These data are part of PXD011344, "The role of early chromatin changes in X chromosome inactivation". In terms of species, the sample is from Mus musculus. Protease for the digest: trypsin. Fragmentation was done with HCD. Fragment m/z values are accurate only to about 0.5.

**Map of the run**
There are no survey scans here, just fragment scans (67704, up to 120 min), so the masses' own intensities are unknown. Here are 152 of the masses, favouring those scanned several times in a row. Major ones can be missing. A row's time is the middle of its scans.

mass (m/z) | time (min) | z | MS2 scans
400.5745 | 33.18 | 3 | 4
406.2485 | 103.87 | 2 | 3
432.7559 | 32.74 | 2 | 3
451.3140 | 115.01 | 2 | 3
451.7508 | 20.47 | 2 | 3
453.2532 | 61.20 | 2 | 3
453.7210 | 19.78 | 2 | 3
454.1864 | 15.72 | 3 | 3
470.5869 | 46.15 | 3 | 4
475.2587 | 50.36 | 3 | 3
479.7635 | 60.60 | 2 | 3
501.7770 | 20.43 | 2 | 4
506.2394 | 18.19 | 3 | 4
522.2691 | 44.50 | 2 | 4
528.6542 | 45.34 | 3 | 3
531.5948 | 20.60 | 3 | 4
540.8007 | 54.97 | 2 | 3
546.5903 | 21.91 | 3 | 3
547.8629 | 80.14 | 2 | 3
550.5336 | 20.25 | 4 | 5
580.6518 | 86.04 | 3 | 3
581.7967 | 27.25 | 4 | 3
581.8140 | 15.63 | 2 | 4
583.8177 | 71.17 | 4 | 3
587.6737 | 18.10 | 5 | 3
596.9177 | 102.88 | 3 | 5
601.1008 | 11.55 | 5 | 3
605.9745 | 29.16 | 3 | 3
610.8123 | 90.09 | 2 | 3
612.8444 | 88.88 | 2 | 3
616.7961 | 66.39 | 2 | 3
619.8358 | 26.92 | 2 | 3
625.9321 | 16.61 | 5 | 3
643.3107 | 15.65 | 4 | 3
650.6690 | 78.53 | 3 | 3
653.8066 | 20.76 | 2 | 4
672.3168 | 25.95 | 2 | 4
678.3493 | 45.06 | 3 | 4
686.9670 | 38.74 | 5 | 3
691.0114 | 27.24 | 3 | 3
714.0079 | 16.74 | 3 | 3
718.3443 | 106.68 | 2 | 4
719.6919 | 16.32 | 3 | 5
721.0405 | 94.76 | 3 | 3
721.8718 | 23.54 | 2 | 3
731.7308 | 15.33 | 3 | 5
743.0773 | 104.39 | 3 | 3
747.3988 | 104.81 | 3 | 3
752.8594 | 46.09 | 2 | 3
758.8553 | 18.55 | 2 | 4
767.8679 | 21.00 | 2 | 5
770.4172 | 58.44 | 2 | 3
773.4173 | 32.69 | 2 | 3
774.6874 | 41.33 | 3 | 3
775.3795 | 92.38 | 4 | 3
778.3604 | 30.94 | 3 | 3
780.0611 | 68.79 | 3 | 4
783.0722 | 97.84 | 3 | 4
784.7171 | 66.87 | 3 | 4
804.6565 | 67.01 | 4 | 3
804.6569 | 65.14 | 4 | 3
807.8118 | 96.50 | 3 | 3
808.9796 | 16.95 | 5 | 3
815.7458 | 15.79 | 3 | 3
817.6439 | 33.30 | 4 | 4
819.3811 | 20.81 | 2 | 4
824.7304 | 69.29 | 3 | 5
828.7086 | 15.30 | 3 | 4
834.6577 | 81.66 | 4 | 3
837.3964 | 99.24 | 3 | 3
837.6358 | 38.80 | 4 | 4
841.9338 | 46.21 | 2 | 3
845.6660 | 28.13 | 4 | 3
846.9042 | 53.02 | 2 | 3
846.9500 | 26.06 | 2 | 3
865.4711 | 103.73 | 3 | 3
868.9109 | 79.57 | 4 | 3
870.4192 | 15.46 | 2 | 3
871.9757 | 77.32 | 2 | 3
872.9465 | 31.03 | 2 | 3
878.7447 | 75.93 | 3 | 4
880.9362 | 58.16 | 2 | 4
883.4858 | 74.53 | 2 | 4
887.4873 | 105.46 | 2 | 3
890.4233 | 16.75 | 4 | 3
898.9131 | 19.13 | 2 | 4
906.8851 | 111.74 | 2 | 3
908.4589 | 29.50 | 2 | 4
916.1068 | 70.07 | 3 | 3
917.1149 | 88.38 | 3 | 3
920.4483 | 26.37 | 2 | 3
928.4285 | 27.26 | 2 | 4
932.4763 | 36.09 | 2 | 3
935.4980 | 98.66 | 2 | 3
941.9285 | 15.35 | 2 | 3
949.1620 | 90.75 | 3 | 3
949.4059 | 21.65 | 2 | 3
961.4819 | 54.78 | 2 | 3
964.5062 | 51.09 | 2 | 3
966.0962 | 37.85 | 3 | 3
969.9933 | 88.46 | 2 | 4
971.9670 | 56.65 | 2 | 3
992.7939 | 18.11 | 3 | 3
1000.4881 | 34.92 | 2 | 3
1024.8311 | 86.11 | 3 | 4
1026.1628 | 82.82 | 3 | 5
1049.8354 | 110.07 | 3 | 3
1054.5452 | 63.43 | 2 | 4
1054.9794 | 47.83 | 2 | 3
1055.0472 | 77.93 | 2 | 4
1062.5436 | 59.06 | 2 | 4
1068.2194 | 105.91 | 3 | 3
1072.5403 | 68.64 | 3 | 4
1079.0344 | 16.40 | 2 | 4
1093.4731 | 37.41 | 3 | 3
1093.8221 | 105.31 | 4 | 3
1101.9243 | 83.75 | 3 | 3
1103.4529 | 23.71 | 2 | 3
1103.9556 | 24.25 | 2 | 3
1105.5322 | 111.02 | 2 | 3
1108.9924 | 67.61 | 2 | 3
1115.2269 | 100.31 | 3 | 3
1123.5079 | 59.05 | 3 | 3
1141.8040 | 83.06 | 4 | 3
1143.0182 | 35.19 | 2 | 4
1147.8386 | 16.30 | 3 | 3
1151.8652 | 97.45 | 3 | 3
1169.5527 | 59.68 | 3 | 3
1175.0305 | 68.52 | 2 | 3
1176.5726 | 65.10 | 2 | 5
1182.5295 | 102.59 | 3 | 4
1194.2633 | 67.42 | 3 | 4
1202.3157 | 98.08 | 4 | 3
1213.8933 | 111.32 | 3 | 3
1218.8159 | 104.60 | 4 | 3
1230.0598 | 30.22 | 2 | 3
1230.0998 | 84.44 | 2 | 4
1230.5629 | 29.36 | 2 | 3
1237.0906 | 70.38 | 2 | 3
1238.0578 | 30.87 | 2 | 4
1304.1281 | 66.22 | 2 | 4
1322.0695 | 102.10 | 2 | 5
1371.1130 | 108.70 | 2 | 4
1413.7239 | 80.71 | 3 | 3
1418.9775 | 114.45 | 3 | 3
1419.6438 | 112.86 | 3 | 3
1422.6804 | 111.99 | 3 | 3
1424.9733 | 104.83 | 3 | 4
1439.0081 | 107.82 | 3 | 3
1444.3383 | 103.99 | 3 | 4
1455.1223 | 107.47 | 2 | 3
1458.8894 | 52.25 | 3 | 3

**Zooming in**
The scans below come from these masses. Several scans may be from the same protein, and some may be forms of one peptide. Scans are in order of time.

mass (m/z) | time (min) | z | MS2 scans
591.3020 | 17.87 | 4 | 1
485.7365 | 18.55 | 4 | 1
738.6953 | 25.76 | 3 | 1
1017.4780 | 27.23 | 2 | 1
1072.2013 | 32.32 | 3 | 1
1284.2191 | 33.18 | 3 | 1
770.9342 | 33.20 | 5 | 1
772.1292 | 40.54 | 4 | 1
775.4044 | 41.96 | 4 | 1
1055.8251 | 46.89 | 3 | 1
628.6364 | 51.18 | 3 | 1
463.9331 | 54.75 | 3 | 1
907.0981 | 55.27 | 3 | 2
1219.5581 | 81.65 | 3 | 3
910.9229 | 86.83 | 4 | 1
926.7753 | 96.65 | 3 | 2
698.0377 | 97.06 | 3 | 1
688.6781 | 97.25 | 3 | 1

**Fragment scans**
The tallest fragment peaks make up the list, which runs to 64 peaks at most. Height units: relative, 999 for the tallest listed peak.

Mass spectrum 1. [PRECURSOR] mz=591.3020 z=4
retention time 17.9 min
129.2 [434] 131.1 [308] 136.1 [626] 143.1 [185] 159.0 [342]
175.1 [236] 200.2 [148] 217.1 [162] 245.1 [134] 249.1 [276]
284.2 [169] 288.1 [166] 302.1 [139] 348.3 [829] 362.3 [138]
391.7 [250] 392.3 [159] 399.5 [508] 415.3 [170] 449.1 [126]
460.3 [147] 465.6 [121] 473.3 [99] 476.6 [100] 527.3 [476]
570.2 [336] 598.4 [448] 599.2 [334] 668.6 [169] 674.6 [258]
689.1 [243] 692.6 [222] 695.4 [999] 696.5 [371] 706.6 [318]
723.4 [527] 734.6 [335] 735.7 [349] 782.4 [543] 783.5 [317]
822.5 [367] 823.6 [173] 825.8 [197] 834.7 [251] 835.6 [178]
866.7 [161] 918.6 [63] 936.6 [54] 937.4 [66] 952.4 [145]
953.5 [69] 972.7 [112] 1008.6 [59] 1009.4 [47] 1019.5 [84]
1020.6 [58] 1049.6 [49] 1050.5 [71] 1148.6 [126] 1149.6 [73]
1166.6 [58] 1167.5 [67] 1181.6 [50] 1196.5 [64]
What it could be:
- SAEATKESSKFPFGISPAQSHR (secure)
Identified fragments:
129.2 [434] [?] 131.1 [308] [a2] 136.1 [626] [?] 143.1 [185] [?] 159.0 [342] [b2]
175.1 [236] [y1] 200.2 [148] [y3^2] 217.1 [162] [?] 245.1 [134] [?] 249.1 [276] [?]
284.2 [169] [?] 288.1 [166] [b3] 302.1 [139] [?] 348.3 [829] [y6^2] 362.3 [138] [?]
391.7 [250] [y7^2] 392.3 [159] [?] 399.5 [508] [?] 415.3 [170] [?] 449.1 [126] [?]
460.3 [147] [b5] 465.6 [121] [?] 473.3 [99] [?] 476.6 [100] [?] 527.3 [476] [y4]
570.2 [336] [?] 598.4 [448] [y5] 599.2 [334] [?] 668.6 [169] [?] 674.6 [258] [?]
689.1 [243] [?] 692.6 [222] [y19^3] 695.4 [999] [y6] 696.5 [371] [y6 isotope] 706.6 [318] [?]
723.4 [527] [?] 734.6 [335] [b14^2] 735.7 [349] [y20^3] 782.4 [543] [y7] 783.5 [317] [y7 isotope]
822.5 [367] [?] 823.6 [173] [?] 825.8 [197] [?] 834.7 [251] [b16^2] 835.6 [178] [?]
866.7 [161] [?] 918.6 [63] [b18^2] 936.6 [54] [?] 937.4 [66] [?] 952.4 [145] [y9]
953.5 [69] [y9 isotope] 972.7 [112] [?] 1008.6 [59] [?] 1009.4 [47] [?] 1019.5 [84] [b10]
1020.6 [58] [b10 isotope] 1049.6 [49] [?] 1050.5 [71] [?] 1148.6 [126] [b11-H2O] 1149.6 [73] [?]
1166.6 [58] [b11] 1167.5 [67] [?] 1181.6 [50] [?] 1196.5 [64] [y11]

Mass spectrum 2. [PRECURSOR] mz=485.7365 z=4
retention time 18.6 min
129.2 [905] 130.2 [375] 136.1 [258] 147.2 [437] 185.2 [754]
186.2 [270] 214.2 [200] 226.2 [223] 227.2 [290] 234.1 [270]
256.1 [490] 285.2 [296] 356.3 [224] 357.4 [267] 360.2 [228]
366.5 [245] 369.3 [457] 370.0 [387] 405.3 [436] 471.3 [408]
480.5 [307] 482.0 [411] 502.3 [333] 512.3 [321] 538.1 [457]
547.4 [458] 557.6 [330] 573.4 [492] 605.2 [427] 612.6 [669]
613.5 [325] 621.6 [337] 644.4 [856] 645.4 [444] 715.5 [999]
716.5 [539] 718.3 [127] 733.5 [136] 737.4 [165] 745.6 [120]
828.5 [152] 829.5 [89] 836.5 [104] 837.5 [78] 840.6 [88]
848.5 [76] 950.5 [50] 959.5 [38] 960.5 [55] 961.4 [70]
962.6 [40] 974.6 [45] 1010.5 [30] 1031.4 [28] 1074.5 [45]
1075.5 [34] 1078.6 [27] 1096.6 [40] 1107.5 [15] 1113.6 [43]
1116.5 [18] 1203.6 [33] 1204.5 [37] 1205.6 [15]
What it could be:
- GRKEPEFDDEPKFMSK (secure)
Identified fragments:
129.2 [905] [y1-H2O] 130.2 [375] [?] 136.1 [258] [?] 147.2 [437] [y1] 185.2 [754] [?]
186.2 [270] [?] 214.2 [200] [b2] 226.2 [223] [?] 227.2 [290] [?] 234.1 [270] [y2]
256.1 [490] [?] 285.2 [296] [?] 356.3 [224] [?] 357.4 [267] [?] 360.2 [228] [?]
366.5 [245] [y9^3] 369.3 [457] [y6^2] 370.0 [387] [?] 405.3 [436] [?] 471.3 [408] [b4]
480.5 [307] [b8^2] 482.0 [411] [?] 502.3 [333] [?] 512.3 [321] [y4] 538.1 [457] [b9^2]
547.4 [458] [?] 557.6 [330] [?] 573.4 [492] [?] 605.2 [427] [?] 612.6 [669] [?]
613.5 [325] [?] 621.6 [337] [?] 644.4 [856] [?] 645.4 [444] [?] 715.5 [999] [?]
716.5 [539] [?] 718.3 [127] [?] 733.5 [136] [?] 737.4 [165] [y6] 745.6 [120] [?]
828.5 [152] [?] 829.5 [89] [?] 836.5 [104] [?] 837.5 [78] [?] 840.6 [88] [?]
848.5 [76] [y7-H2O] 950.5 [50] [?] 959.5 [38] [b8] 960.5 [55] [?] 961.4 [70] [?]
962.6 [40] [?] 974.6 [45] [?] 1010.5 [30] [?] 1031.4 [28] [?] 1074.5 [45] [b9]
1075.5 [34] [b9 isotope] 1078.6 [27] [y9-H2O] 1096.6 [40] [y9] 1107.5 [15] [?] 1113.6 [43] [?]
1116.5 [18] [?] 1203.6 [33] [b10] 1204.5 [37] [?] 1205.6 [15] [?]

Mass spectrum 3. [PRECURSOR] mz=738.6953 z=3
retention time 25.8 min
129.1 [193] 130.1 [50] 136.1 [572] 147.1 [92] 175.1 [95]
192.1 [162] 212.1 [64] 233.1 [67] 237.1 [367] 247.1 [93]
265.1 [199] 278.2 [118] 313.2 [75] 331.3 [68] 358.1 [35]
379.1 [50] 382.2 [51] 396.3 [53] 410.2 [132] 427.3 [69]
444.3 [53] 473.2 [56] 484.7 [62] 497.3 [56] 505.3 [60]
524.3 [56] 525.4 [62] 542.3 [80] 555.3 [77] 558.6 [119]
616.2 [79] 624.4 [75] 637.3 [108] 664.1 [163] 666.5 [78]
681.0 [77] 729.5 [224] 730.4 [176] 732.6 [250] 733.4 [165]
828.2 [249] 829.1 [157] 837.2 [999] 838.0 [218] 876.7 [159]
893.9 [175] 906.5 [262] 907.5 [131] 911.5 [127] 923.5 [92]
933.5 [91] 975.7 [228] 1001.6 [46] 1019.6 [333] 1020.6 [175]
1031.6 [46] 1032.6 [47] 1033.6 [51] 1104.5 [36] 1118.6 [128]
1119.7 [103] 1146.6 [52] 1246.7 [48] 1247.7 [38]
What it could be:
- YTYNPNTNQVIDTNATKEK (secure)
Identified fragments:
129.1 [193] [y1-H2O] 130.1 [50] [?] 136.1 [572] [imm Y] 147.1 [92] [y1] 175.1 [95] [?]
192.1 [162] [?] 212.1 [64] [?] 233.1 [67] [?] 237.1 [367] [a2] 247.1 [93] [b2-H2O]
265.1 [199] [b2] 278.2 [118] [?] 313.2 [75] [?] 331.3 [68] [?] 358.1 [35] [?]
379.1 [50] [?] 382.2 [51] [?] 396.3 [53] [y7^2] 410.2 [132] [b3-H2O] 427.3 [69] [?]
444.3 [53] [?] 473.2 [56] [?] 484.7 [62] [?] 497.3 [56] [?] 505.3 [60] [y4]
524.3 [56] [b4-H2O] 525.4 [62] [b4-NH3] 542.3 [80] [b4] 555.3 [77] [?] 558.6 [119] [y15^3]
616.2 [79] [?] 624.4 [75] [?] 637.3 [108] [?] 664.1 [163] [?] 666.5 [78] [?]
681.0 [77] [y12^2] 729.5 [224] [?] 730.4 [176] [?] 732.6 [250] [?] 733.4 [165] [?]
828.2 [249] [?] 829.1 [157] [?] 837.2 [999] [y15^2] 838.0 [218] [?] 876.7 [159] [?]
893.9 [175] [y16^2] 906.5 [262] [y8] 907.5 [131] [y8 isotope] 911.5 [127] [?] 923.5 [92] [?]
933.5 [91] [?] 975.7 [228] [y17^2] 1001.6 [46] [y9-H2O] 1019.6 [333] [y9] 1020.6 [175] [y9 isotope]
1031.6 [46] [?] 1032.6 [47] [?] 1033.6 [51] [?] 1104.5 [36] [?] 1118.6 [128] [y10]
1119.7 [103] [y10 isotope] 1146.6 [52] [?] 1246.7 [48] [y11] 1247.7 [38] [y11 isotope]

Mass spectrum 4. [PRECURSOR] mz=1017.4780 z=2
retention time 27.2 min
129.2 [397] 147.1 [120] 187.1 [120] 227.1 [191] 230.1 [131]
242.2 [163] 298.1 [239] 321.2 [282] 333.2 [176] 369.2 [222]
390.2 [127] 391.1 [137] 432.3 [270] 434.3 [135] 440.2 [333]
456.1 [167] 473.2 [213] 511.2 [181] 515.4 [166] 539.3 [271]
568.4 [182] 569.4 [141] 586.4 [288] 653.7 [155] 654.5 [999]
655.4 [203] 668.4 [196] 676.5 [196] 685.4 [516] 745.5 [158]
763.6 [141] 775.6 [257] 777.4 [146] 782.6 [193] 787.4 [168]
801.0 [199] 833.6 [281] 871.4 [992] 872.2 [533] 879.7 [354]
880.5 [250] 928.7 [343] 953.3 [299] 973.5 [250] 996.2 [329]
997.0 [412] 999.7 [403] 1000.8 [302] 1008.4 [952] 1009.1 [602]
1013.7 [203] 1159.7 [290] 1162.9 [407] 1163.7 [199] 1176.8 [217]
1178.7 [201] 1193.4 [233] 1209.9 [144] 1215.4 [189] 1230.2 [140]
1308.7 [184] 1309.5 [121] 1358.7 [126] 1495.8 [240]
What it could be:
- APEAAVSDDGKSDDELLSSK (probable)
Identified fragments:
129.2 [397] [y1-H2O] 147.1 [120] [y1] 187.1 [120] [?] 227.1 [191] [?] 230.1 [131] [?]
242.2 [163] [?] 298.1 [239] [b3] 321.2 [282] [y3] 333.2 [176] [?] 369.2 [222] [b4]
390.2 [127] [?] 391.1 [137] [?] 432.3 [270] [?] 434.3 [135] [y4] 440.2 [333] [b5]
456.1 [167] [?] 473.2 [213] [?] 511.2 [181] [a6] 515.4 [166] [?] 539.3 [271] [b6]
568.4 [182] [?] 569.4 [141] [?] 586.4 [288] [?] 653.7 [155] [?] 654.5 [999] [?]
655.4 [203] [?] 668.4 [196] [?] 676.5 [196] [y6] 685.4 [516] [?] 745.5 [158] [?]
763.6 [141] [?] 775.6 [257] [?] 777.4 [146] [?] 782.6 [193] [?] 787.4 [168] [?]
801.0 [199] [b16^2] 833.6 [281] [y16^2] 871.4 [992] [?] 872.2 [533] [?] 879.7 [354] [?]
880.5 [250] [?] 928.7 [343] [?] 953.3 [299] [?] 973.5 [250] [?] 996.2 [329] [?]
997.0 [412] [?] 999.7 [403] [?] 1000.8 [302] [?] 1008.4 [952] [precursor-H2O^2] 1009.1 [602] [?]
1013.7 [203] [?] 1159.7 [290] [?] 1162.9 [407] [?] 1163.7 [199] [?] 1176.8 [217] [?]
1178.7 [201] [y11] 1193.4 [233] [?] 1209.9 [144] [?] 1215.4 [189] [?] 1230.2 [140] [?]
1308.7 [184] [?] 1309.5 [121] [?] 1358.7 [126] [b14] 1495.8 [240] [y14]

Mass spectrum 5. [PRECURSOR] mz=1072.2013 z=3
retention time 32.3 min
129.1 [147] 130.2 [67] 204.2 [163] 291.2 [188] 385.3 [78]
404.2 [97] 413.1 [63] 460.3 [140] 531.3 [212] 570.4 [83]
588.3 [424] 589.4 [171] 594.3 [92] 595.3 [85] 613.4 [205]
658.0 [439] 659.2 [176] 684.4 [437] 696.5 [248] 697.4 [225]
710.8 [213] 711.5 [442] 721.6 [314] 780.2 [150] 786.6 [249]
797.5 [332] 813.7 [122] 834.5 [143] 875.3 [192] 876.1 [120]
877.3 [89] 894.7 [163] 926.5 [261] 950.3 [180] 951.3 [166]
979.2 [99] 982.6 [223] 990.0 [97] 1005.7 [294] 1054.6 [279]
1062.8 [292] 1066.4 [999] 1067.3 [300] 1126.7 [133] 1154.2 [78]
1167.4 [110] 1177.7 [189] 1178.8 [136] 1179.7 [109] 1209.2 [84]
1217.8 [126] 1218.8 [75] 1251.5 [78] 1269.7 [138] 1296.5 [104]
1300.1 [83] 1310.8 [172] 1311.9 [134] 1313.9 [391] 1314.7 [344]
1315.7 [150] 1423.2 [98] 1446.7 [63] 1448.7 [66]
What it could be:
- KAAVSHWQQQSYLDSGIHSGATTTAPSLSGK at M+1 (probable)
Identified fragments:
129.1 [147] [y1-H2O] 130.2 [67] [?] 204.2 [163] [y2] 291.2 [188] [y3] 385.3 [78] [?]
404.2 [97] [y4] 413.1 [63] [?] 460.3 [140] [?] 531.3 [212] [?] 570.4 [83] [y6-H2O]
588.3 [424] [y6] 589.4 [171] [y6 isotope] 594.3 [92] [b6] 595.3 [85] [?] 613.4 [205] [?]
658.0 [439] [y14^2] 659.2 [176] [?] 684.4 [437] [y21^3] 696.5 [248] [?] 697.4 [225] [?]
710.8 [213] [?] 711.5 [442] [?] 721.6 [314] [?] 780.2 [150] [?] 786.6 [249] [y17^2]
797.5 [332] [?] 813.7 [122] [?] 834.5 [143] [?] 875.3 [192] [?] 876.1 [120] [?]
877.3 [89] [?] 894.7 [163] [?] 926.5 [261] [?] 950.3 [180] [b17^2] 951.3 [166] [?]
979.2 [99] [?] 982.6 [223] [?] 990.0 [97] [?] 1005.7 [294] [y29^3] 1054.6 [279] [?]
1062.8 [292] [b19^2] 1066.4 [999] [?] 1067.3 [300] [?] 1126.7 [133] [b21^2] 1154.2 [78] [?]
1167.4 [110] [?] 1177.7 [189] [y13] 1178.8 [136] [y13 isotope] 1179.7 [109] [?] 1209.2 [84] [?]
1217.8 [126] [y24^2] 1218.8 [75] [?] 1251.5 [78] [b11] 1269.7 [138] [?] 1296.5 [104] [?]
1300.1 [83] [?] 1310.8 [172] [y25^2] 1311.9 [134] [?] 1313.9 [391] [b25^2] 1314.7 [344] [?]
1315.7 [150] [?] 1423.2 [98] [?] 1446.7 [63] [?] 1448.7 [66] [?]

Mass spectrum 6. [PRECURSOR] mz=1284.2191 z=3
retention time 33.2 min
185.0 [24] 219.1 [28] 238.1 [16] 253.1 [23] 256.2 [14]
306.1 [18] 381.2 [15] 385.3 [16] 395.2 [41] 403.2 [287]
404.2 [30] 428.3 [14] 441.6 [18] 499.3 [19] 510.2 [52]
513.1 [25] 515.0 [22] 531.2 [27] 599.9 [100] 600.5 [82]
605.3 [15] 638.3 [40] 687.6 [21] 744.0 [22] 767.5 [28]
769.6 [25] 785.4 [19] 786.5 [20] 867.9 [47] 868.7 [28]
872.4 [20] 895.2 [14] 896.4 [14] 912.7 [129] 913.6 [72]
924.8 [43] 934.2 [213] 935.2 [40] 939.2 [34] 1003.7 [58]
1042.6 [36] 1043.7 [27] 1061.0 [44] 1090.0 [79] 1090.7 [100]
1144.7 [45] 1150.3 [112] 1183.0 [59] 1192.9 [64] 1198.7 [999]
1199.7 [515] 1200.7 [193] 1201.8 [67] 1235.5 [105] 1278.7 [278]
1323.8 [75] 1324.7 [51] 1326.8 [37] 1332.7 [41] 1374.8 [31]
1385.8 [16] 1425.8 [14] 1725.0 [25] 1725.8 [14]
What it could be:
- WAHDKFSGEEGEIEDDESGTENREEKDSLQPSAE (secure)
Identified fragments:
185.0 [24] [?] 219.1 [28] [y2] 238.1 [16] [?] 253.1 [23] [?] 256.2 [14] [?]
306.1 [18] [y3] 381.2 [15] [?] 385.3 [16] [?] 395.2 [41] [b3] 403.2 [287] [y4]
404.2 [30] [y4 isotope] 428.3 [14] [?] 441.6 [18] [?] 499.3 [19] [?] 510.2 [52] [b4]
513.1 [25] [y5-H2O] 515.0 [22] [?] 531.2 [27] [y5] 599.9 [100] [?] 600.5 [82] [?]
605.3 [15] [?] 638.3 [40] [b5] 687.6 [21] [?] 744.0 [22] [b13^2] 767.5 [28] [?]
769.6 [25] [?] 785.4 [19] [b6] 786.5 [20] [?] 867.9 [47] [?] 868.7 [28] [?]
872.4 [20] [b7] 895.2 [14] [?] 896.4 [14] [?] 912.7 [129] [?] 913.6 [72] [?]
924.8 [43] [?] 934.2 [213] [?] 935.2 [40] [?] 939.2 [34] [y17^2] 1003.7 [58] [y18^2]
1042.6 [36] [?] 1043.7 [27] [?] 1061.0 [44] [y19^2] 1090.0 [79] [?] 1090.7 [100] [?]
1144.7 [45] [?] 1150.3 [112] [b30^3] 1183.0 [59] [y21^2] 1192.9 [64] [?] 1198.7 [999] [y32^3]
1199.7 [515] [?] 1200.7 [193] [?] 1201.8 [67] [?] 1235.5 [105] [b33^3] 1278.7 [278] [?]
1323.8 [75] [y24-H2O^2] 1324.7 [51] [?] 1326.8 [37] [?] 1332.7 [41] [y24^2] 1374.8 [31] [b24^2]
1385.8 [16] [?] 1425.8 [14] [?] 1725.0 [25] [b30^2] 1725.8 [14] [?]

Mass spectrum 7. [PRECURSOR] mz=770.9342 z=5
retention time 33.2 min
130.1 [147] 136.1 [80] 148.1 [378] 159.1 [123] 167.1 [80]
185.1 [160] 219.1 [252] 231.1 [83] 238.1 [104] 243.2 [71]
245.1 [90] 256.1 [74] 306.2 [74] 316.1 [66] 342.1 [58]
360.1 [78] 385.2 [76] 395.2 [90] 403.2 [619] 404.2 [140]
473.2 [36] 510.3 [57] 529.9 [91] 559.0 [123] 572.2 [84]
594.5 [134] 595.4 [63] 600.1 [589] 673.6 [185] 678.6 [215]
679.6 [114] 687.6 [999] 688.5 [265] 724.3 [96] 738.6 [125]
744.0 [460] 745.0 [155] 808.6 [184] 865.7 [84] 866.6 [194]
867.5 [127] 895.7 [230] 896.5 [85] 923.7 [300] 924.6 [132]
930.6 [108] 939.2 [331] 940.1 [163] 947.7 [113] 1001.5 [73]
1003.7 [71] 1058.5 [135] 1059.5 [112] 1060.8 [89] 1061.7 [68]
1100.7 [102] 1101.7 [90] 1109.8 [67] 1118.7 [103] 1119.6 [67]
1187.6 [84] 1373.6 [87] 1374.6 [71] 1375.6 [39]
Same neutral mass as scan 6, at another charge and at about the same time. The peaks in common include that scan's b3, b4, b13^2, y2, y3, y4, y17^2 and y18^2.
What it could be:
- WAHDKFSGEEGEIEDDESGTENREEKDSLQPSAE (secure)
Identified fragments:
130.1 [147] [y1-H2O] 136.1 [80] [?] 148.1 [378] [y1] 159.1 [123] [imm W] 167.1 [80] [?]
185.1 [160] [?] 219.1 [252] [y2] 231.1 [83] [?] 238.1 [104] [?] 243.2 [71] [?]
245.1 [90] [?] 256.1 [74] [?] 306.2 [74] [y3] 316.1 [66] [?] 342.1 [58] [?]
360.1 [78] [?] 385.2 [76] [y4-H2O] 395.2 [90] [b3] 403.2 [619] [y4] 404.2 [140] [y4 isotope]
473.2 [36] [?] 510.3 [57] [b4] 529.9 [91] [b9^2] 559.0 [123] [?] 572.2 [84] [?]
594.5 [134] [b10^2] 595.4 [63] [?] 600.1 [589] [?] 673.6 [185] [?] 678.6 [215] [?]
679.6 [114] [?] 687.6 [999] [b12^2] 688.5 [265] [?] 724.3 [96] [?] 738.6 [125] [?]
744.0 [460] [b13^2] 745.0 [155] [?] 808.6 [184] [b14^2] 865.7 [84] [b15^2] 866.6 [194] [?]
867.5 [127] [?] 895.7 [230] [y16^2] 896.5 [85] [?] 923.7 [300] [b16^2] 924.6 [132] [?]
930.6 [108] [?] 939.2 [331] [y17^2] 940.1 [163] [?] 947.7 [113] [?] 1001.5 [73] [?]
1003.7 [71] [y18^2] 1058.5 [135] [b9] 1059.5 [112] [b9 isotope] 1060.8 [89] [?] 1061.7 [68] [?]
1100.7 [102] [?] 1101.7 [90] [?] 1109.8 [67] [?] 1118.7 [103] [y20^2] 1119.6 [67] [?]
1187.6 [84] [b10] 1373.6 [87] [b12] 1374.6 [71] [?] 1375.6 [39] [?]

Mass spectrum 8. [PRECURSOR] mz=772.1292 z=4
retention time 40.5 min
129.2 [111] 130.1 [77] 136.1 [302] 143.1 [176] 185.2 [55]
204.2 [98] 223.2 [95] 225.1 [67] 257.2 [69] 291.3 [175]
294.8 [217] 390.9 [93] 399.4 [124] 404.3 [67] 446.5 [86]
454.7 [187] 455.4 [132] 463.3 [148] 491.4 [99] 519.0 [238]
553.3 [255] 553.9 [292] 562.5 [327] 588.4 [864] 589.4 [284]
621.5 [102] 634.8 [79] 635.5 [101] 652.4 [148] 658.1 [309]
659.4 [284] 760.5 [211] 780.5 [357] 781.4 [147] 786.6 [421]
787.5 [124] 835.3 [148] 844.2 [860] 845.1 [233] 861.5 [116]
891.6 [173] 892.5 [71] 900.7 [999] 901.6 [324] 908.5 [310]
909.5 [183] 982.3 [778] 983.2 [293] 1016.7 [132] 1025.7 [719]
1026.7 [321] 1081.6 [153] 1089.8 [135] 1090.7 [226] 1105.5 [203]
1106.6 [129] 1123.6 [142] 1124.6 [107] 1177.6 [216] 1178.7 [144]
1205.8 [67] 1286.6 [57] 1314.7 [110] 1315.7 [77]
What it could be:
- AAVSHWQQQSYLDSGIHSGATTTAPSLSGK (secure)
Identified fragments:
129.2 [111] [y1-H2O] 130.1 [77] [?] 136.1 [302] [imm Y] 143.1 [176] [b2] 185.2 [55] [?]
204.2 [98] [y2] 223.2 [95] [?] 225.1 [67] [?] 257.2 [69] [?] 291.3 [175] [y3]
294.8 [217] [y6^2] 390.9 [93] [b7^2] 399.4 [124] [?] 404.3 [67] [y4] 446.5 [86] [?]
454.7 [187] [?] 455.4 [132] [?] 463.3 [148] [?] 491.4 [99] [y5] 519.0 [238] [?]
553.3 [255] [?] 553.9 [292] [?] 562.5 [327] [b10^2] 588.4 [864] [y6] 589.4 [284] [y6 isotope]
621.5 [102] [?] 634.8 [79] [?] 635.5 [101] [?] 652.4 [148] [b6] 658.1 [309] [y14^2]
659.4 [284] [y7] 760.5 [211] [y8] 780.5 [357] [b7] 781.4 [147] [b7 isotope] 786.6 [421] [y17^2]
787.5 [124] [?] 835.3 [148] [?] 844.2 [860] [y18^2] 845.1 [233] [?] 861.5 [116] [y9]
891.6 [173] [y19-H2O^2 or b8-NH3] 892.5 [71] [?] 900.7 [999] [y19^2] 901.6 [324] [?] 908.5 [310] [b8]
909.5 [183] [b8 isotope] 982.3 [778] [y20^2] 983.2 [293] [?] 1016.7 [132] [?] 1025.7 [719] [y21^2]
1026.7 [321] [?] 1081.6 [153] [?] 1089.8 [135] [y22^2] 1090.7 [226] [y12] 1105.5 [203] [b10-H2O]
1106.6 [129] [?] 1123.6 [142] [b10] 1124.6 [107] [b10 isotope] 1177.6 [216] [y13] 1178.7 [144] [y13 isotope]
1205.8 [67] [?] 1286.6 [57] [b11] 1314.7 [110] [y14] 1315.7 [77] [y14 isotope]

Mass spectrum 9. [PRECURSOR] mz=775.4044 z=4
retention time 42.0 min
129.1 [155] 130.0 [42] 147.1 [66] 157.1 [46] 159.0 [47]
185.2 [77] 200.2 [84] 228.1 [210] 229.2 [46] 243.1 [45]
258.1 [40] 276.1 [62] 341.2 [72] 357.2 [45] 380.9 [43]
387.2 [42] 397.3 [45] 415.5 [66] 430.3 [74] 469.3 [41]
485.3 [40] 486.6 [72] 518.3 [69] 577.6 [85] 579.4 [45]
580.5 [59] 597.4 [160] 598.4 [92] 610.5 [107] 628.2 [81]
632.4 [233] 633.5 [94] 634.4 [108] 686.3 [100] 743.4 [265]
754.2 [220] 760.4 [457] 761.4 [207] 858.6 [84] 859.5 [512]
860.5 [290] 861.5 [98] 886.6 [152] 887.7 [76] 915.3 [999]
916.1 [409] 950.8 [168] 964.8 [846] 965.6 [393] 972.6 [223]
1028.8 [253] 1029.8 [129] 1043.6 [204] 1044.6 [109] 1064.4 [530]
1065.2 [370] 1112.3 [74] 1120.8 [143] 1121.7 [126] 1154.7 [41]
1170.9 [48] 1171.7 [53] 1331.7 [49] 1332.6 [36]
What it could be:
- INIKQPYSESVRPSGDGVQALVQNNQEK (secure)
Identified fragments:
129.1 [155] [y1-H2O] 130.0 [42] [?] 147.1 [66] [y1] 157.1 [46] [?] 159.0 [47] [?]
185.2 [77] [?] 200.2 [84] [a2] 228.1 [210] [b2] 229.2 [46] [?] 243.1 [45] [?]
258.1 [40] [?] 276.1 [62] [y2] 341.2 [72] [b3] 357.2 [45] [?] 380.9 [43] [y6^2]
387.2 [42] [y3-NH3] 397.3 [45] [?] 415.5 [66] [?] 430.3 [74] [y7^2] 469.3 [41] [b4]
485.3 [40] [?] 486.6 [72] [?] 518.3 [69] [y4] 577.6 [85] [?] 579.4 [45] [b5-H2O]
580.5 [59] [b5-NH3] 597.4 [160] [b5] 598.4 [92] [?] 610.5 [107] [b17^3] 628.2 [81] [?]
632.4 [233] [y5] 633.5 [94] [y5 isotope] 634.4 [108] [?] 686.3 [100] [b19^3] 743.4 [265] [y6-NH3]
754.2 [220] [?] 760.4 [457] [y6] 761.4 [207] [y6 isotope] 858.6 [84] [?] 859.5 [512] [y7]
860.5 [290] [y7 isotope] 861.5 [98] [?] 886.6 [152] [b16^2] 887.7 [76] [?] 915.3 [999] [b17^2]
916.1 [409] [?] 950.8 [168] [?] 964.8 [846] [b18^2] 965.6 [393] [?] 972.6 [223] [y8]
1028.8 [253] [b19^2] 1029.8 [129] [?] 1043.6 [204] [y9] 1044.6 [109] [y9 isotope] 1064.4 [530] [b20^2]
1065.2 [370] [?] 1112.3 [74] [?] 1120.8 [143] [b21^2] 1121.7 [126] [?] 1154.7 [41] [y10-NH3]
1170.9 [48] [?] 1171.7 [53] [y10] 1331.7 [49] [?] 1332.6 [36] [?]

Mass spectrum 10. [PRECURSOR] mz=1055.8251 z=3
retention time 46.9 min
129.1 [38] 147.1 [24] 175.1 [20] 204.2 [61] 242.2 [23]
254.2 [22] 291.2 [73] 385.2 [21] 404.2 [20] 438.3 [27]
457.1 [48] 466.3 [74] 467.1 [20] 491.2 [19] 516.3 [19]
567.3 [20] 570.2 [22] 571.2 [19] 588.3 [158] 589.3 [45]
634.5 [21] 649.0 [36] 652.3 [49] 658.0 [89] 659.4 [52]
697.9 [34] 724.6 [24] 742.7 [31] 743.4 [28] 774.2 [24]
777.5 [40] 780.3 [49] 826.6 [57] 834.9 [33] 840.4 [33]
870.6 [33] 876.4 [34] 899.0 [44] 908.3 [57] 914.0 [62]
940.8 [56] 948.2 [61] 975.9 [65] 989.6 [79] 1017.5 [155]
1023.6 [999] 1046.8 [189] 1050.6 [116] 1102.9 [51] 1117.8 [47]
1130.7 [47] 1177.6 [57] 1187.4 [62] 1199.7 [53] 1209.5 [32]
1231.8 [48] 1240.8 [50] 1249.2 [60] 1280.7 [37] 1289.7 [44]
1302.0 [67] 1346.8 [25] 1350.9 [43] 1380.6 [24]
Compared with scan 8, this peptide measures about 79.97 Da heavier. Shared peaks include scan 8's b6, b7, y2, y3, y6, y7 and y13. Shifted by that mass, divided by the ion's charge: scan 8's y17^2 to 826.6.
What it could be:
- AAVSHWQQQSYLDS(+79.97)GIHSGATTTAPSLSGK (favoured)
- AAVSHWQQQSYLDSGIHS(+79.97)GATTTAPSLSGK (outside chance)
Identified fragments (first sequence):
129.1 [38] [y1-H2O] 147.1 [24] [y1] 175.1 [20] [?] 204.2 [61] [y2] 242.2 [23] [b3]
254.2 [22] [?] 291.2 [73] [y3] 385.2 [21] [?] 404.2 [20] [?] 438.3 [27] [a5]
457.1 [48] [?] 466.3 [74] [b5] 467.1 [20] [b5 isotope] 491.2 [19] [?] 516.3 [19] [?]
567.3 [20] [?] 570.2 [22] [?] 571.2 [19] [?] 588.3 [158] [y6] 589.3 [45] [?]
634.5 [21] [?] 649.0 [36] [?] 652.3 [49] [b6] 658.0 [89] [y14^2 or b17-H2O^3] 659.4 [52] [y7]
697.9 [34] [?] 724.6 [24] [?] 742.7 [31] [?] 743.4 [28] [?] 774.2 [24] [?]
777.5 [40] [y17-H3PO4^2] 780.3 [49] [b7] 826.6 [57] [y17^2] 834.9 [33] [y18-H3PO4^2] 840.4 [33] [?]
870.6 [33] [?] 876.4 [34] [?] 899.0 [44] [?] 908.3 [57] [?] 914.0 [62] [?]
940.8 [56] [?] 948.2 [61] [?] 975.9 [65] [?] 989.6 [79] [b18-H3PO4^2] 1017.5 [155] [b19-H3PO4^2]
1023.6 [999] [precursor-H3PO4^3] 1046.8 [189] [?] 1050.6 [116] [?] 1102.9 [51] [?] 1117.8 [47] [?]
1130.7 [47] [?] 1177.6 [57] [y13] 1187.4 [62] [?] 1199.7 [53] [?] 1209.5 [32] [?]
1231.8 [48] [?] 1240.8 [50] [b24-H3PO4^2] 1249.2 [60] [?] 1280.7 [37] [?] 1289.7 [44] [?]
1302.0 [67] [?] 1346.8 [25] [?] 1350.9 [43] [?] 1380.6 [24] [?]

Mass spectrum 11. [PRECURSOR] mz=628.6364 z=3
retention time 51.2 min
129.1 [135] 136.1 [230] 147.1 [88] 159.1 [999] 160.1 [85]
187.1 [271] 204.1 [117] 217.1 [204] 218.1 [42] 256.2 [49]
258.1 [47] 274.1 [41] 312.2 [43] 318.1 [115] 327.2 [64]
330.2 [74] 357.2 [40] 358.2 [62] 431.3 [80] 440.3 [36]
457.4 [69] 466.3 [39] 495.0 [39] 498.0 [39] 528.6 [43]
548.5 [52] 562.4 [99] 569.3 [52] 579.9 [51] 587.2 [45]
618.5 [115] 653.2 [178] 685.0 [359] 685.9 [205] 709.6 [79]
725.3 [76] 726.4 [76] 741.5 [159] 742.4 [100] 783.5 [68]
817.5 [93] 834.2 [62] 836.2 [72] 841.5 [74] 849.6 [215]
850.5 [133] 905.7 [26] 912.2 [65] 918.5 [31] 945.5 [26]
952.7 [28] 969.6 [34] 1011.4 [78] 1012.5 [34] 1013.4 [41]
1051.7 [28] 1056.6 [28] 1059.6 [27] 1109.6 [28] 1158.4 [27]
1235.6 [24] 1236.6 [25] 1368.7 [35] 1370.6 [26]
What it could be: no reliable match

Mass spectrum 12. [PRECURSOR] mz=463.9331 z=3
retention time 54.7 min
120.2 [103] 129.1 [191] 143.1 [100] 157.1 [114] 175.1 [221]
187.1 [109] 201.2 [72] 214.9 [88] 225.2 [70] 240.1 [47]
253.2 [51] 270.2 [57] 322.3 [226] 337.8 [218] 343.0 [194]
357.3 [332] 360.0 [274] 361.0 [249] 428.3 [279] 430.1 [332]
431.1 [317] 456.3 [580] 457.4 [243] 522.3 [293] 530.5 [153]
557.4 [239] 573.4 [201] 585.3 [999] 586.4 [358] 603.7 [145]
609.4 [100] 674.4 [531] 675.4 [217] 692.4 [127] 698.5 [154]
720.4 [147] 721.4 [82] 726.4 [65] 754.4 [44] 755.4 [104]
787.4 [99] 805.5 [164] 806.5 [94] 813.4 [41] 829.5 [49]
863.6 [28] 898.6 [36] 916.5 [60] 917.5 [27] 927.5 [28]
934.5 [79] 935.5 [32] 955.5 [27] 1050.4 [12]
What it could be:
- RLSVELT(-18.01)SSLFR (favoured)
- RLSVELTS(-18.01)SLFR (outside chance)
Identified fragments (first sequence):
120.2 [103] [imm F] 129.1 [191] [a1] 143.1 [100] [?] 157.1 [114] [y1-H2O] 175.1 [221] [y1]
187.1 [109] [?] 201.2 [72] [?] 214.9 [88] [?] 225.2 [70] [?] 240.1 [47] [?]
253.2 [51] [b2-NH3] 270.2 [57] [b2] 322.3 [226] [y2] 337.8 [218] [y6-H2O^2] 343.0 [194] [?]
357.3 [332] [b3] 360.0 [274] [?] 361.0 [249] [?] 428.3 [279] [a4] 430.1 [332] [?]
431.1 [317] [?] 456.3 [580] [b4] 457.4 [243] [b4 isotope] 522.3 [293] [y4] 530.5 [153] [?]
557.4 [239] [a5] 573.4 [201] [?] 585.3 [999] [b5] 586.4 [358] [b5 isotope] 603.7 [145] [?]
609.4 [100] [y5] 674.4 [531] [?] 675.4 [217] [?] 692.4 [127] [y6] 698.5 [154] [b6]
720.4 [147] [?] 721.4 [82] [?] 726.4 [65] [?] 754.4 [44] [?] 755.4 [104] [?]
787.4 [99] [y7-H2O] 805.5 [164] [y7] 806.5 [94] [y7 isotope] 813.4 [41] [?] 829.5 [49] [?]
863.6 [28] [?] 898.6 [36] [?] 916.5 [60] [y8-H2O] 917.5 [27] [?] 927.5 [28] [?]
934.5 [79] [y8] 935.5 [32] [y8 isotope] 955.5 [27] [b9] 1050.4 [12] [?]

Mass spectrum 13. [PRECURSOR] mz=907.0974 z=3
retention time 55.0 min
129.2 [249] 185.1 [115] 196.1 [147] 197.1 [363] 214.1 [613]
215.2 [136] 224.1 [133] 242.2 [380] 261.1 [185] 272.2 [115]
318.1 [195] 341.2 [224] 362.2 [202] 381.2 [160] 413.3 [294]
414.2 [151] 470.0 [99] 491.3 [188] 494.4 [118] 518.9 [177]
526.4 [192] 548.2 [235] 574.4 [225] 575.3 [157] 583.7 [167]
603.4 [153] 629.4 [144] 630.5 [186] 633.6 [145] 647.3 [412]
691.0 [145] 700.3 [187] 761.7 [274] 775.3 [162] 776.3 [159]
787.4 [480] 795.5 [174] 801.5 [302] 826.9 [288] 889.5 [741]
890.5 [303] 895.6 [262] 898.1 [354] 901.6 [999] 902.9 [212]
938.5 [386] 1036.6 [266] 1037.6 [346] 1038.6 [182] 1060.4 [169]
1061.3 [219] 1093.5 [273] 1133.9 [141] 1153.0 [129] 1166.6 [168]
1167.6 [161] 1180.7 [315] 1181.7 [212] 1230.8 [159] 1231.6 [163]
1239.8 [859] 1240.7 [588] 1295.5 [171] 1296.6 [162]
What it could be: no reliable match

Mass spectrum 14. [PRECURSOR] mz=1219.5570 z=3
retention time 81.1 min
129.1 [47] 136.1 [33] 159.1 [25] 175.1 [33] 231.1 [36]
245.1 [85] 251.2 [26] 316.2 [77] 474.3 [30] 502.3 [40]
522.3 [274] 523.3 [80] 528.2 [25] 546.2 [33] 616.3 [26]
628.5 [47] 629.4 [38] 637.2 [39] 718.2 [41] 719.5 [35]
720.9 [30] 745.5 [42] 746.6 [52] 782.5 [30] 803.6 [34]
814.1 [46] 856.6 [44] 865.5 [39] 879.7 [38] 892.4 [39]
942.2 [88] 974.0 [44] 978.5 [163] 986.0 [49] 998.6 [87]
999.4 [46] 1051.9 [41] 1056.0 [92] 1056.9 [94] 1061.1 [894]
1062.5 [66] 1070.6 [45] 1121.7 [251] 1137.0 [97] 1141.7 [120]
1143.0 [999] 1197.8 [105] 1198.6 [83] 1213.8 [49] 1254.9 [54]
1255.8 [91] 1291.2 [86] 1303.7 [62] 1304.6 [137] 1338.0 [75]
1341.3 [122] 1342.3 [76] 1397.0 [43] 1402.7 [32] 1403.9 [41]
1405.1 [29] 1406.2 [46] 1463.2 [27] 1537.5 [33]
What it could be:
- TEPM(+15.99)AWNETADLGLDIGAQ(+0.98)GEALGYRQDDPSYR (uncertain)
- TEPM(+15.99)AWNETADLGLDIGAQGEALGYRQ(+0.98)DDPSYR (outside chance)
- TEPM(+15.99)AWNETADLGLDIGAQGEALGYRQDDPSYR at M+1 (outside chance)
Identified fragments (first sequence):
129.1 [47] [?] 136.1 [33] [imm Y] 159.1 [25] [imm W] 175.1 [33] [y1] 231.1 [36] [b2]
245.1 [85] [?] 251.2 [26] [?] 316.2 [77] [?] 474.3 [30] [?] 502.3 [40] [?]
522.3 [274] [y4] 523.3 [80] [y4 isotope] 528.2 [25] [b5-H2O] 546.2 [33] [b5] 616.3 [26] [?]
628.5 [47] [?] 629.4 [38] [?] 637.2 [39] [y5] 718.2 [41] [?] 719.5 [35] [?]
720.9 [30] [y12^2] 745.5 [42] [?] 746.6 [52] [?] 782.5 [30] [?] 803.6 [34] [?]
814.1 [46] [?] 856.6 [44] [?] 865.5 [39] [?] 879.7 [38] [?] 892.4 [39] [?]
942.2 [88] [y17^2 or b18-H2O^2] 974.0 [44] [?] 978.5 [163] [?] 986.0 [49] [?] 998.6 [87] [?]
999.4 [46] [?] 1051.9 [41] [?] 1056.0 [92] [?] 1056.9 [94] [y19^2] 1061.1 [894] [?]
1062.5 [66] [?] 1070.6 [45] [?] 1121.7 [251] [?] 1137.0 [97] [y31-H2O^3] 1141.7 [120] [y21^2]
1143.0 [999] [y31^3] 1197.8 [105] [y22^2] 1198.6 [83] [?] 1213.8 [49] [?] 1254.9 [54] [?]
1255.8 [91] [y23^2] 1291.2 [86] [y24^2] 1303.7 [62] [?] 1304.6 [137] [?] 1338.0 [75] [?]
1341.3 [122] [?] 1342.3 [76] [?] 1397.0 [43] [?] 1402.7 [32] [?] 1403.9 [41] [?]
1405.1 [29] [?] 1406.2 [46] [y26^2] 1463.2 [27] [y27^2] 1537.5 [33] [?]

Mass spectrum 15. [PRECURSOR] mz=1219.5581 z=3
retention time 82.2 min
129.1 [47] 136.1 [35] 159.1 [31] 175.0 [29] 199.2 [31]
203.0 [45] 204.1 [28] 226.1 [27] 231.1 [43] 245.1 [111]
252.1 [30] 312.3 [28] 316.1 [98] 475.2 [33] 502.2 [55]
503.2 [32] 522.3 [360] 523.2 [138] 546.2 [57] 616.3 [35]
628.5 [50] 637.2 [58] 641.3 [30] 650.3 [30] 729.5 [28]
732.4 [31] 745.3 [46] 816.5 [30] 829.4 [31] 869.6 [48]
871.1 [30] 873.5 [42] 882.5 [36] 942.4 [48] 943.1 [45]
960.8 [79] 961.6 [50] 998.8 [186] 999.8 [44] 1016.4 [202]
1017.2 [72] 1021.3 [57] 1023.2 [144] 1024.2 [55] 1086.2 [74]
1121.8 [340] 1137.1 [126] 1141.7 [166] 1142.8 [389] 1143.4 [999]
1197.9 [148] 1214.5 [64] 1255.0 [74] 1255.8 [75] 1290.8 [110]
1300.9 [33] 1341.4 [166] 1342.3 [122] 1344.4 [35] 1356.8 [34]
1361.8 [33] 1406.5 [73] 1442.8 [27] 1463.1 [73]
What it could be:
- TEPM(+15.99)AWNETADLGLDIGAQ(+0.98)GEALGYRQDDPSYR (uncertain)
- TEPM(+15.99)AWNETADLGLDIGAQGEALGYRQDDPSYR at M+1 (outside chance)
- TEPM(+15.99)AWNETADLGLDIGAQGEALGYRQ(+0.98)DDPSYR (outside chance)
Identified fragments (first sequence):
129.1 [47] [?] 136.1 [35] [imm Y] 159.1 [31] [imm W] 175.0 [29] [y1] 199.2 [31] [?]
203.0 [45] [a2] 204.1 [28] [?] 226.1 [27] [?] 231.1 [43] [b2] 245.1 [111] [?]
252.1 [30] [?] 312.3 [28] [?] 316.1 [98] [?] 475.2 [33] [b4] 502.2 [55] [?]
503.2 [32] [?] 522.3 [360] [y4] 523.2 [138] [y4 isotope] 546.2 [57] [b5] 616.3 [35] [?]
628.5 [50] [?] 637.2 [58] [y5] 641.3 [30] [?] 650.3 [30] [?] 729.5 [28] [?]
732.4 [31] [b6] 745.3 [46] [?] 816.5 [30] [?] 829.4 [31] [?] 869.6 [48] [?]
871.1 [30] [?] 873.5 [42] [?] 882.5 [36] [?] 942.4 [48] [?] 943.1 [45] [?]
960.8 [79] [?] 961.6 [50] [?] 998.8 [186] [y18^2] 999.8 [44] [?] 1016.4 [202] [b19^2]
1017.2 [72] [?] 1021.3 [57] [?] 1023.2 [144] [?] 1024.2 [55] [?] 1086.2 [74] [?]
1121.8 [340] [?] 1137.1 [126] [y31-H2O^3] 1141.7 [166] [y21^2] 1142.8 [389] [y31^3] 1143.4 [999] [?]
1197.9 [148] [y22^2] 1214.5 [64] [?] 1255.0 [74] [?] 1255.8 [75] [y23^2] 1290.8 [110] [y24^2]
1300.9 [33] [?] 1341.4 [166] [y25^2] 1342.3 [122] [?] 1344.4 [35] [?] 1356.8 [34] [?]
1361.8 [33] [?] 1406.5 [73] [y26^2] 1442.8 [27] [?] 1463.1 [73] [y27^2]

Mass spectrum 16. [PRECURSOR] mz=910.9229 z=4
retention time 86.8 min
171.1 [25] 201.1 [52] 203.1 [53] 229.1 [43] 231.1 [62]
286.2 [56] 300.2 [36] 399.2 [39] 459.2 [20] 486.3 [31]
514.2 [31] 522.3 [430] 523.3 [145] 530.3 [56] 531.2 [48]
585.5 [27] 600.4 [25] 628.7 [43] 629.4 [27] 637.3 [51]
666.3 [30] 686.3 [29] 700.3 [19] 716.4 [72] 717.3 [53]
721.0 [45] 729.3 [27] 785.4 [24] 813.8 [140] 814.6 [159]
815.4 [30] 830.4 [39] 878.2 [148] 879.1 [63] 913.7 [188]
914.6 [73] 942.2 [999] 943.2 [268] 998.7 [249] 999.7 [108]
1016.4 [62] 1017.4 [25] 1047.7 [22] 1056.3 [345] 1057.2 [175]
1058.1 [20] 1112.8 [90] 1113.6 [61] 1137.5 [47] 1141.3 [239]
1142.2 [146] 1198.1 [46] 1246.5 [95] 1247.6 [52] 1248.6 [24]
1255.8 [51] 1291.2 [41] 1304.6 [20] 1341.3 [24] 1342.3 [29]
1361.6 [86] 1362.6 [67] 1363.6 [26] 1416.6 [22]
What it could be:
- TEPMAWNETADLGLDIGAQGEALGYRQDDPSYR at M+1 (uncertain)
- TEPMAWNETADLGLDIGAQ(+0.98)GEALGYRQDDPSYR (outside chance)
Identified fragments (first sequence):
171.1 [25] [?] 201.1 [52] [?] 203.1 [53] [a2] 229.1 [43] [?] 231.1 [62] [b2]
286.2 [56] [?] 300.2 [36] [a3] 399.2 [39] [?] 459.2 [20] [b4] 486.3 [31] [?]
514.2 [31] [?] 522.3 [430] [y4] 523.3 [145] [y4 isotope] 530.3 [56] [b5] 531.2 [48] [?]
585.5 [27] [?] 600.4 [25] [y9^2] 628.7 [43] [?] 629.4 [27] [?] 637.3 [51] [y5]
666.3 [30] [?] 686.3 [29] [?] 700.3 [19] [?] 716.4 [72] [b6] 717.3 [53] [?]
721.0 [45] [y12^2] 729.3 [27] [?] 785.4 [24] [y13^2] 813.8 [140] [y14^2] 814.6 [159] [?]
815.4 [30] [?] 830.4 [39] [b7] 878.2 [148] [y15^2] 879.1 [63] [?] 913.7 [188] [y16^2]
914.6 [73] [?] 942.2 [999] [y17^2] 943.2 [268] [?] 998.7 [249] [y18^2 or b19-H2O^2] 999.7 [108] [?]
1016.4 [62] [?] 1017.4 [25] [?] 1047.7 [22] [?] 1056.3 [345] [y19^2] 1057.2 [175] [?]
1058.1 [20] [?] 1112.8 [90] [y20^2] 1113.6 [61] [?] 1137.5 [47] [?] 1141.3 [239] [y21^2]
1142.2 [146] [?] 1198.1 [46] [?] 1246.5 [95] [b11] 1247.6 [52] [b11 isotope] 1248.6 [24] [?]
1255.8 [51] [?] 1291.2 [41] [?] 1304.6 [20] [?] 1341.3 [24] [y25^2] 1342.3 [29] [?]
1361.6 [86] [?] 1362.6 [67] [?] 1363.6 [26] [?] 1416.6 [22] [b13]

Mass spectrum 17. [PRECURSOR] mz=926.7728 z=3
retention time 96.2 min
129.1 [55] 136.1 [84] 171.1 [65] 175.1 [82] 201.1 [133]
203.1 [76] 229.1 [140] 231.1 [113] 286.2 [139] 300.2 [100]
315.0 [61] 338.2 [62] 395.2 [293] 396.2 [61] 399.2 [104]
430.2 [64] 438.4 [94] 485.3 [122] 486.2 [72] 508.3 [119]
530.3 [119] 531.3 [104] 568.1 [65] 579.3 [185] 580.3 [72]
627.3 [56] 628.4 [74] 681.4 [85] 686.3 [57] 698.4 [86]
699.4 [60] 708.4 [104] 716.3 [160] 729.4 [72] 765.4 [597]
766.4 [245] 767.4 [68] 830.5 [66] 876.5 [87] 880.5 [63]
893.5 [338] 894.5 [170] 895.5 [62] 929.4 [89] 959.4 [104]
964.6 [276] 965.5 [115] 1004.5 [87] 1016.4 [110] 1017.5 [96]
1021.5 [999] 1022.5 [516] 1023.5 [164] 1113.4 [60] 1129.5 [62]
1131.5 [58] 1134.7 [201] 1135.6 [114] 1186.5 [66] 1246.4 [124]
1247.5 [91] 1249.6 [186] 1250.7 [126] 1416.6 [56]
What it could be:
- TEPMAWNETADLGLDIGAQGEALGYR (secure)
Identified fragments:
129.1 [55] [?] 136.1 [84] [imm Y] 171.1 [65] [?] 175.1 [82] [y1] 201.1 [133] [?]
203.1 [76] [a2] 229.1 [140] [?] 231.1 [113] [b2] 286.2 [139] [?] 300.2 [100] [a3]
315.0 [61] [?] 338.2 [62] [y2] 395.2 [293] [y3] 396.2 [61] [y3 isotope] 399.2 [104] [?]
430.2 [64] [?] 438.4 [94] [?] 485.3 [122] [?] 486.2 [72] [?] 508.3 [119] [y4]
530.3 [119] [b5] 531.3 [104] [?] 568.1 [65] [y11^2] 579.3 [185] [y5] 580.3 [72] [y5 isotope]
627.3 [56] [?] 628.4 [74] [?] 681.4 [85] [?] 686.3 [57] [?] 698.4 [86] [b6-H2O]
699.4 [60] [?] 708.4 [104] [y6] 716.3 [160] [b6] 729.4 [72] [?] 765.4 [597] [y7]
766.4 [245] [y7 isotope] 767.4 [68] [?] 830.5 [66] [b7] 876.5 [87] [y8-NH3] 880.5 [63] [?]
893.5 [338] [y8] 894.5 [170] [y8 isotope] 895.5 [62] [?] 929.4 [89] [?] 959.4 [104] [b8]
964.6 [276] [y9] 965.5 [115] [y9 isotope] 1004.5 [87] [y10-NH3] 1016.4 [110] [?] 1017.5 [96] [?]
1021.5 [999] [y10] 1022.5 [516] [y10 isotope] 1023.5 [164] [?] 1113.4 [60] [b10-H2O] 1129.5 [62] [?]
1131.5 [58] [b10] 1134.7 [201] [y11] 1135.6 [114] [y11 isotope] 1186.5 [66] [?] 1246.4 [124] [b11]
1247.5 [91] [b11 isotope] 1249.6 [186] [y12] 1250.7 [126] [y12 isotope] 1416.6 [56] [b13]

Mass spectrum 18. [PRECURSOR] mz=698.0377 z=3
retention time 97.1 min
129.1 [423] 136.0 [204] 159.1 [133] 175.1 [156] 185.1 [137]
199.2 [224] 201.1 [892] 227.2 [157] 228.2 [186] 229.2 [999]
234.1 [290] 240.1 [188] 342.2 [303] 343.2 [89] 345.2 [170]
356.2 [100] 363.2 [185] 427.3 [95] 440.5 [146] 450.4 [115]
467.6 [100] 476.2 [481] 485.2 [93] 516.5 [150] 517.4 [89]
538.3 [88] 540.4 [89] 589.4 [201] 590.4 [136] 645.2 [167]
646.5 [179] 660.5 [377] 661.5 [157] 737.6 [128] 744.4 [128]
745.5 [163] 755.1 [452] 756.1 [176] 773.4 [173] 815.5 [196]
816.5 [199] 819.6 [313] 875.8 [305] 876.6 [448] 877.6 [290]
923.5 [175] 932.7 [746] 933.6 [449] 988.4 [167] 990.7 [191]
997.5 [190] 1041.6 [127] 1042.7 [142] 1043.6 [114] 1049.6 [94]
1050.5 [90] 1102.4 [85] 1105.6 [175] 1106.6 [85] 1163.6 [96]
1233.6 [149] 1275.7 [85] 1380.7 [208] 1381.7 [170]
What it could be:
- VELLEKFQDNCLALLESK (secure)
Identified fragments:
129.1 [423] [y1-H2O] 136.0 [204] [?] 159.1 [133] [?] 175.1 [156] [?] 185.1 [137] [?]
199.2 [224] [?] 201.1 [892] [a2] 227.2 [157] [?] 228.2 [186] [?] 229.2 [999] [b2]
234.1 [290] [y2] 240.1 [188] [?] 342.2 [303] [b3] 343.2 [89] [?] 345.2 [170] [y3-H2O]
356.2 [100] [?] 363.2 [185] [y3] 427.3 [95] [a4] 440.5 [146] [?] 450.4 [115] [?]
467.6 [100] [?] 476.2 [481] [y4] 485.2 [93] [?] 516.5 [150] [?] 517.4 [89] [?]
538.3 [88] [?] 540.4 [89] [?] 589.4 [201] [y5] 590.4 [136] [?] 645.2 [167] [?]
646.5 [179] [?] 660.5 [377] [y6] 661.5 [157] [y6 isotope] 737.6 [128] [?] 744.4 [128] [?]
745.5 [163] [?] 755.1 [452] [y13^2] 756.1 [176] [?] 773.4 [173] [y7] 815.5 [196] [?]
816.5 [199] [?] 819.6 [313] [y14^2] 875.8 [305] [y15^2] 876.6 [448] [?] 877.6 [290] [?]
923.5 [175] [y16-H2O^2] 932.7 [746] [y16^2] 933.6 [449] [?] 988.4 [167] [?] 990.7 [191] [?]
997.5 [190] [y17^2] 1041.6 [127] [?] 1042.7 [142] [?] 1043.6 [114] [?] 1049.6 [94] [?]
1050.5 [90] [?] 1102.4 [85] [?] 1105.6 [175] [y10] 1106.6 [85] [y10 isotope] 1163.6 [96] [?]
1233.6 [149] [y11] 1275.7 [85] [?] 1380.7 [208] [y12] 1381.7 [170] [y12 isotope]

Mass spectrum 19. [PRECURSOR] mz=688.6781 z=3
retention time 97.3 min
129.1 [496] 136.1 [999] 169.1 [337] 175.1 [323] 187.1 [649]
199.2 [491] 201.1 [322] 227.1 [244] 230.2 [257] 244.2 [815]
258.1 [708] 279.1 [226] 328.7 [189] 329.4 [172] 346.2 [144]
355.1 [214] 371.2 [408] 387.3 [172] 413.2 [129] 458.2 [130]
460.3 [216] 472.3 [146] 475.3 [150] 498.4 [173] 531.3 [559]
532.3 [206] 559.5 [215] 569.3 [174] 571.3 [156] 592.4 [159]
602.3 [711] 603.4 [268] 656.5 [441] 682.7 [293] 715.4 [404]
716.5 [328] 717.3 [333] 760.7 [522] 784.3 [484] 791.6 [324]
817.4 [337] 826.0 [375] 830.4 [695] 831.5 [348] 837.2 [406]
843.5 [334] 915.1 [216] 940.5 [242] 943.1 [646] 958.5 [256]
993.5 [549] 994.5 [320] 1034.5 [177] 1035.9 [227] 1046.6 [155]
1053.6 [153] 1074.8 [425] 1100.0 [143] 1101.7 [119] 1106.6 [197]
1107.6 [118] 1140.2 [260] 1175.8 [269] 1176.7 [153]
What it could be:
- AWLLEEESLYDLAASEPK (secure)
Identified fragments:
129.1 [496] [y1-H2O] 136.1 [999] [imm Y] 169.1 [337] [?] 175.1 [323] [?] 187.1 [649] [y3^2]
199.2 [491] [?] 201.1 [322] [?] 227.1 [244] [y2-NH3] 230.2 [257] [a2] 244.2 [815] [y2]
258.1 [708] [b2] 279.1 [226] [?] 328.7 [189] [?] 329.4 [172] [?] 346.2 [144] [?]
355.1 [214] [y3-H2O] 371.2 [408] [b3] 387.3 [172] [?] 413.2 [129] [?] 458.2 [130] [?]
460.3 [216] [y4] 472.3 [146] [?] 475.3 [150] [?] 498.4 [173] [?] 531.3 [559] [y5]
532.3 [206] [y5 isotope] 559.5 [215] [?] 569.3 [174] [?] 571.3 [156] [?] 592.4 [159] [?]
602.3 [711] [y6] 603.4 [268] [y6 isotope] 656.5 [441] [?] 682.7 [293] [precursor-H2O^3] 715.4 [404] [y7]
716.5 [328] [?] 717.3 [333] [?] 760.7 [522] [?] 784.3 [484] [?] 791.6 [324] [?]
817.4 [337] [?] 826.0 [375] [?] 830.4 [695] [y8] 831.5 [348] [y8 isotope] 837.2 [406] [?]
843.5 [334] [?] 915.1 [216] [?] 940.5 [242] [b8-H2O] 943.1 [646] [?] 958.5 [256] [b8]
993.5 [549] [y9] 994.5 [320] [y9 isotope] 1034.5 [177] [?] 1035.9 [227] [?] 1046.6 [155] [?]
1053.6 [153] [b9-H2O] 1074.8 [425] [?] 1100.0 [143] [?] 1101.7 [119] [?] 1106.6 [197] [y10]
1107.6 [118] [y10 isotope] 1140.2 [260] [?] 1175.8 [269] [?] 1176.7 [153] [?]

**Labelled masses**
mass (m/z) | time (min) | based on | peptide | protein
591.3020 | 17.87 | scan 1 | SAEATKESSKFPFGISPAQSHR | Arid1a
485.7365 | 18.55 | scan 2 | GRKEPEFDDEPKFMSK | Thrap3
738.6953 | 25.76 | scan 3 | YTYNPNTNQVIDTNATKEK | Resf1
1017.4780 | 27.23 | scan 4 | APEAAVSDDGKSDDELLSSK | Nav1
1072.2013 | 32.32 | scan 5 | KAAVSHWQQQSYLDSGIHSGATTTAPSLSGK at M+1 | Ctnnb1
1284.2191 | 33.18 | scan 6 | WAHDKFSGEEGEIEDDESGTENREEKDSLQPSAE | Thrap3
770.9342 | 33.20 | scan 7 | WAHDKFSGEEGEIEDDESGTENREEKDSLQPSAE | Thrap3
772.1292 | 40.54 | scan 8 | AAVSHWQQQSYLDSGIHSGATTTAPSLSGK | Ctnnb1
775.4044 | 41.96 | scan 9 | INIKQPYSESVRPSGDGVQALVQNNQEK | Resf1
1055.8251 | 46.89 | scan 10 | AAVSHWQQQSYLDS(+79.97)GIHSGATTTAPSLSGK (site uncertain) | Ctnnb1
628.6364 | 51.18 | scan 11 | unknown | -
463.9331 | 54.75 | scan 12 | RLSVELT(-18.01)SSLFR (site uncertain) | Ctnnb1
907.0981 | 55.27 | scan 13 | unknown | -
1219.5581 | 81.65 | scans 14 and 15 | TEPM(+15.99)AWNETADLGLDIGAQ(+0.98)GEALGYRQDDPSYR (only a guess) | Ctnnb1, if the peptide is right
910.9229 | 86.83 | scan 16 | TEPMAWNETADLGLDIGAQGEALGYRQDDPSYR at M+1 (modification uncertain) | Ctnnb1
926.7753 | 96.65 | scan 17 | TEPMAWNETADLGLDIGAQGEALGYR | Ctnnb1
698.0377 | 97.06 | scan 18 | VELLEKFQDNCLALLESK | Knstrn
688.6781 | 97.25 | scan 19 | AWLLEEESLYDLAASEPK | Pdzd4

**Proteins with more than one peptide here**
- Scans 2, 6 and 7: 2 peptides of Thyroid hormone receptor-associated protein 3 (Thrap3, Q569Z6). These scans cover residues 437-452 and 918-951 of its 951 residues.
- Scans 3 and 9: 2 peptides of Retroelement silencing factor 1 (Resf1, Q5DTW7). These scans cover residues 338-365 and 368-386 of its 1521 residues.
- Scans 5, 8, 10, 12, 15, 16 and 17: 5 peptides of Catenin beta-1 (Ctnnb1, Q02248). These scans cover residues 19-49 and 673-717 of its 781 residues. Scan 14 may belong here too.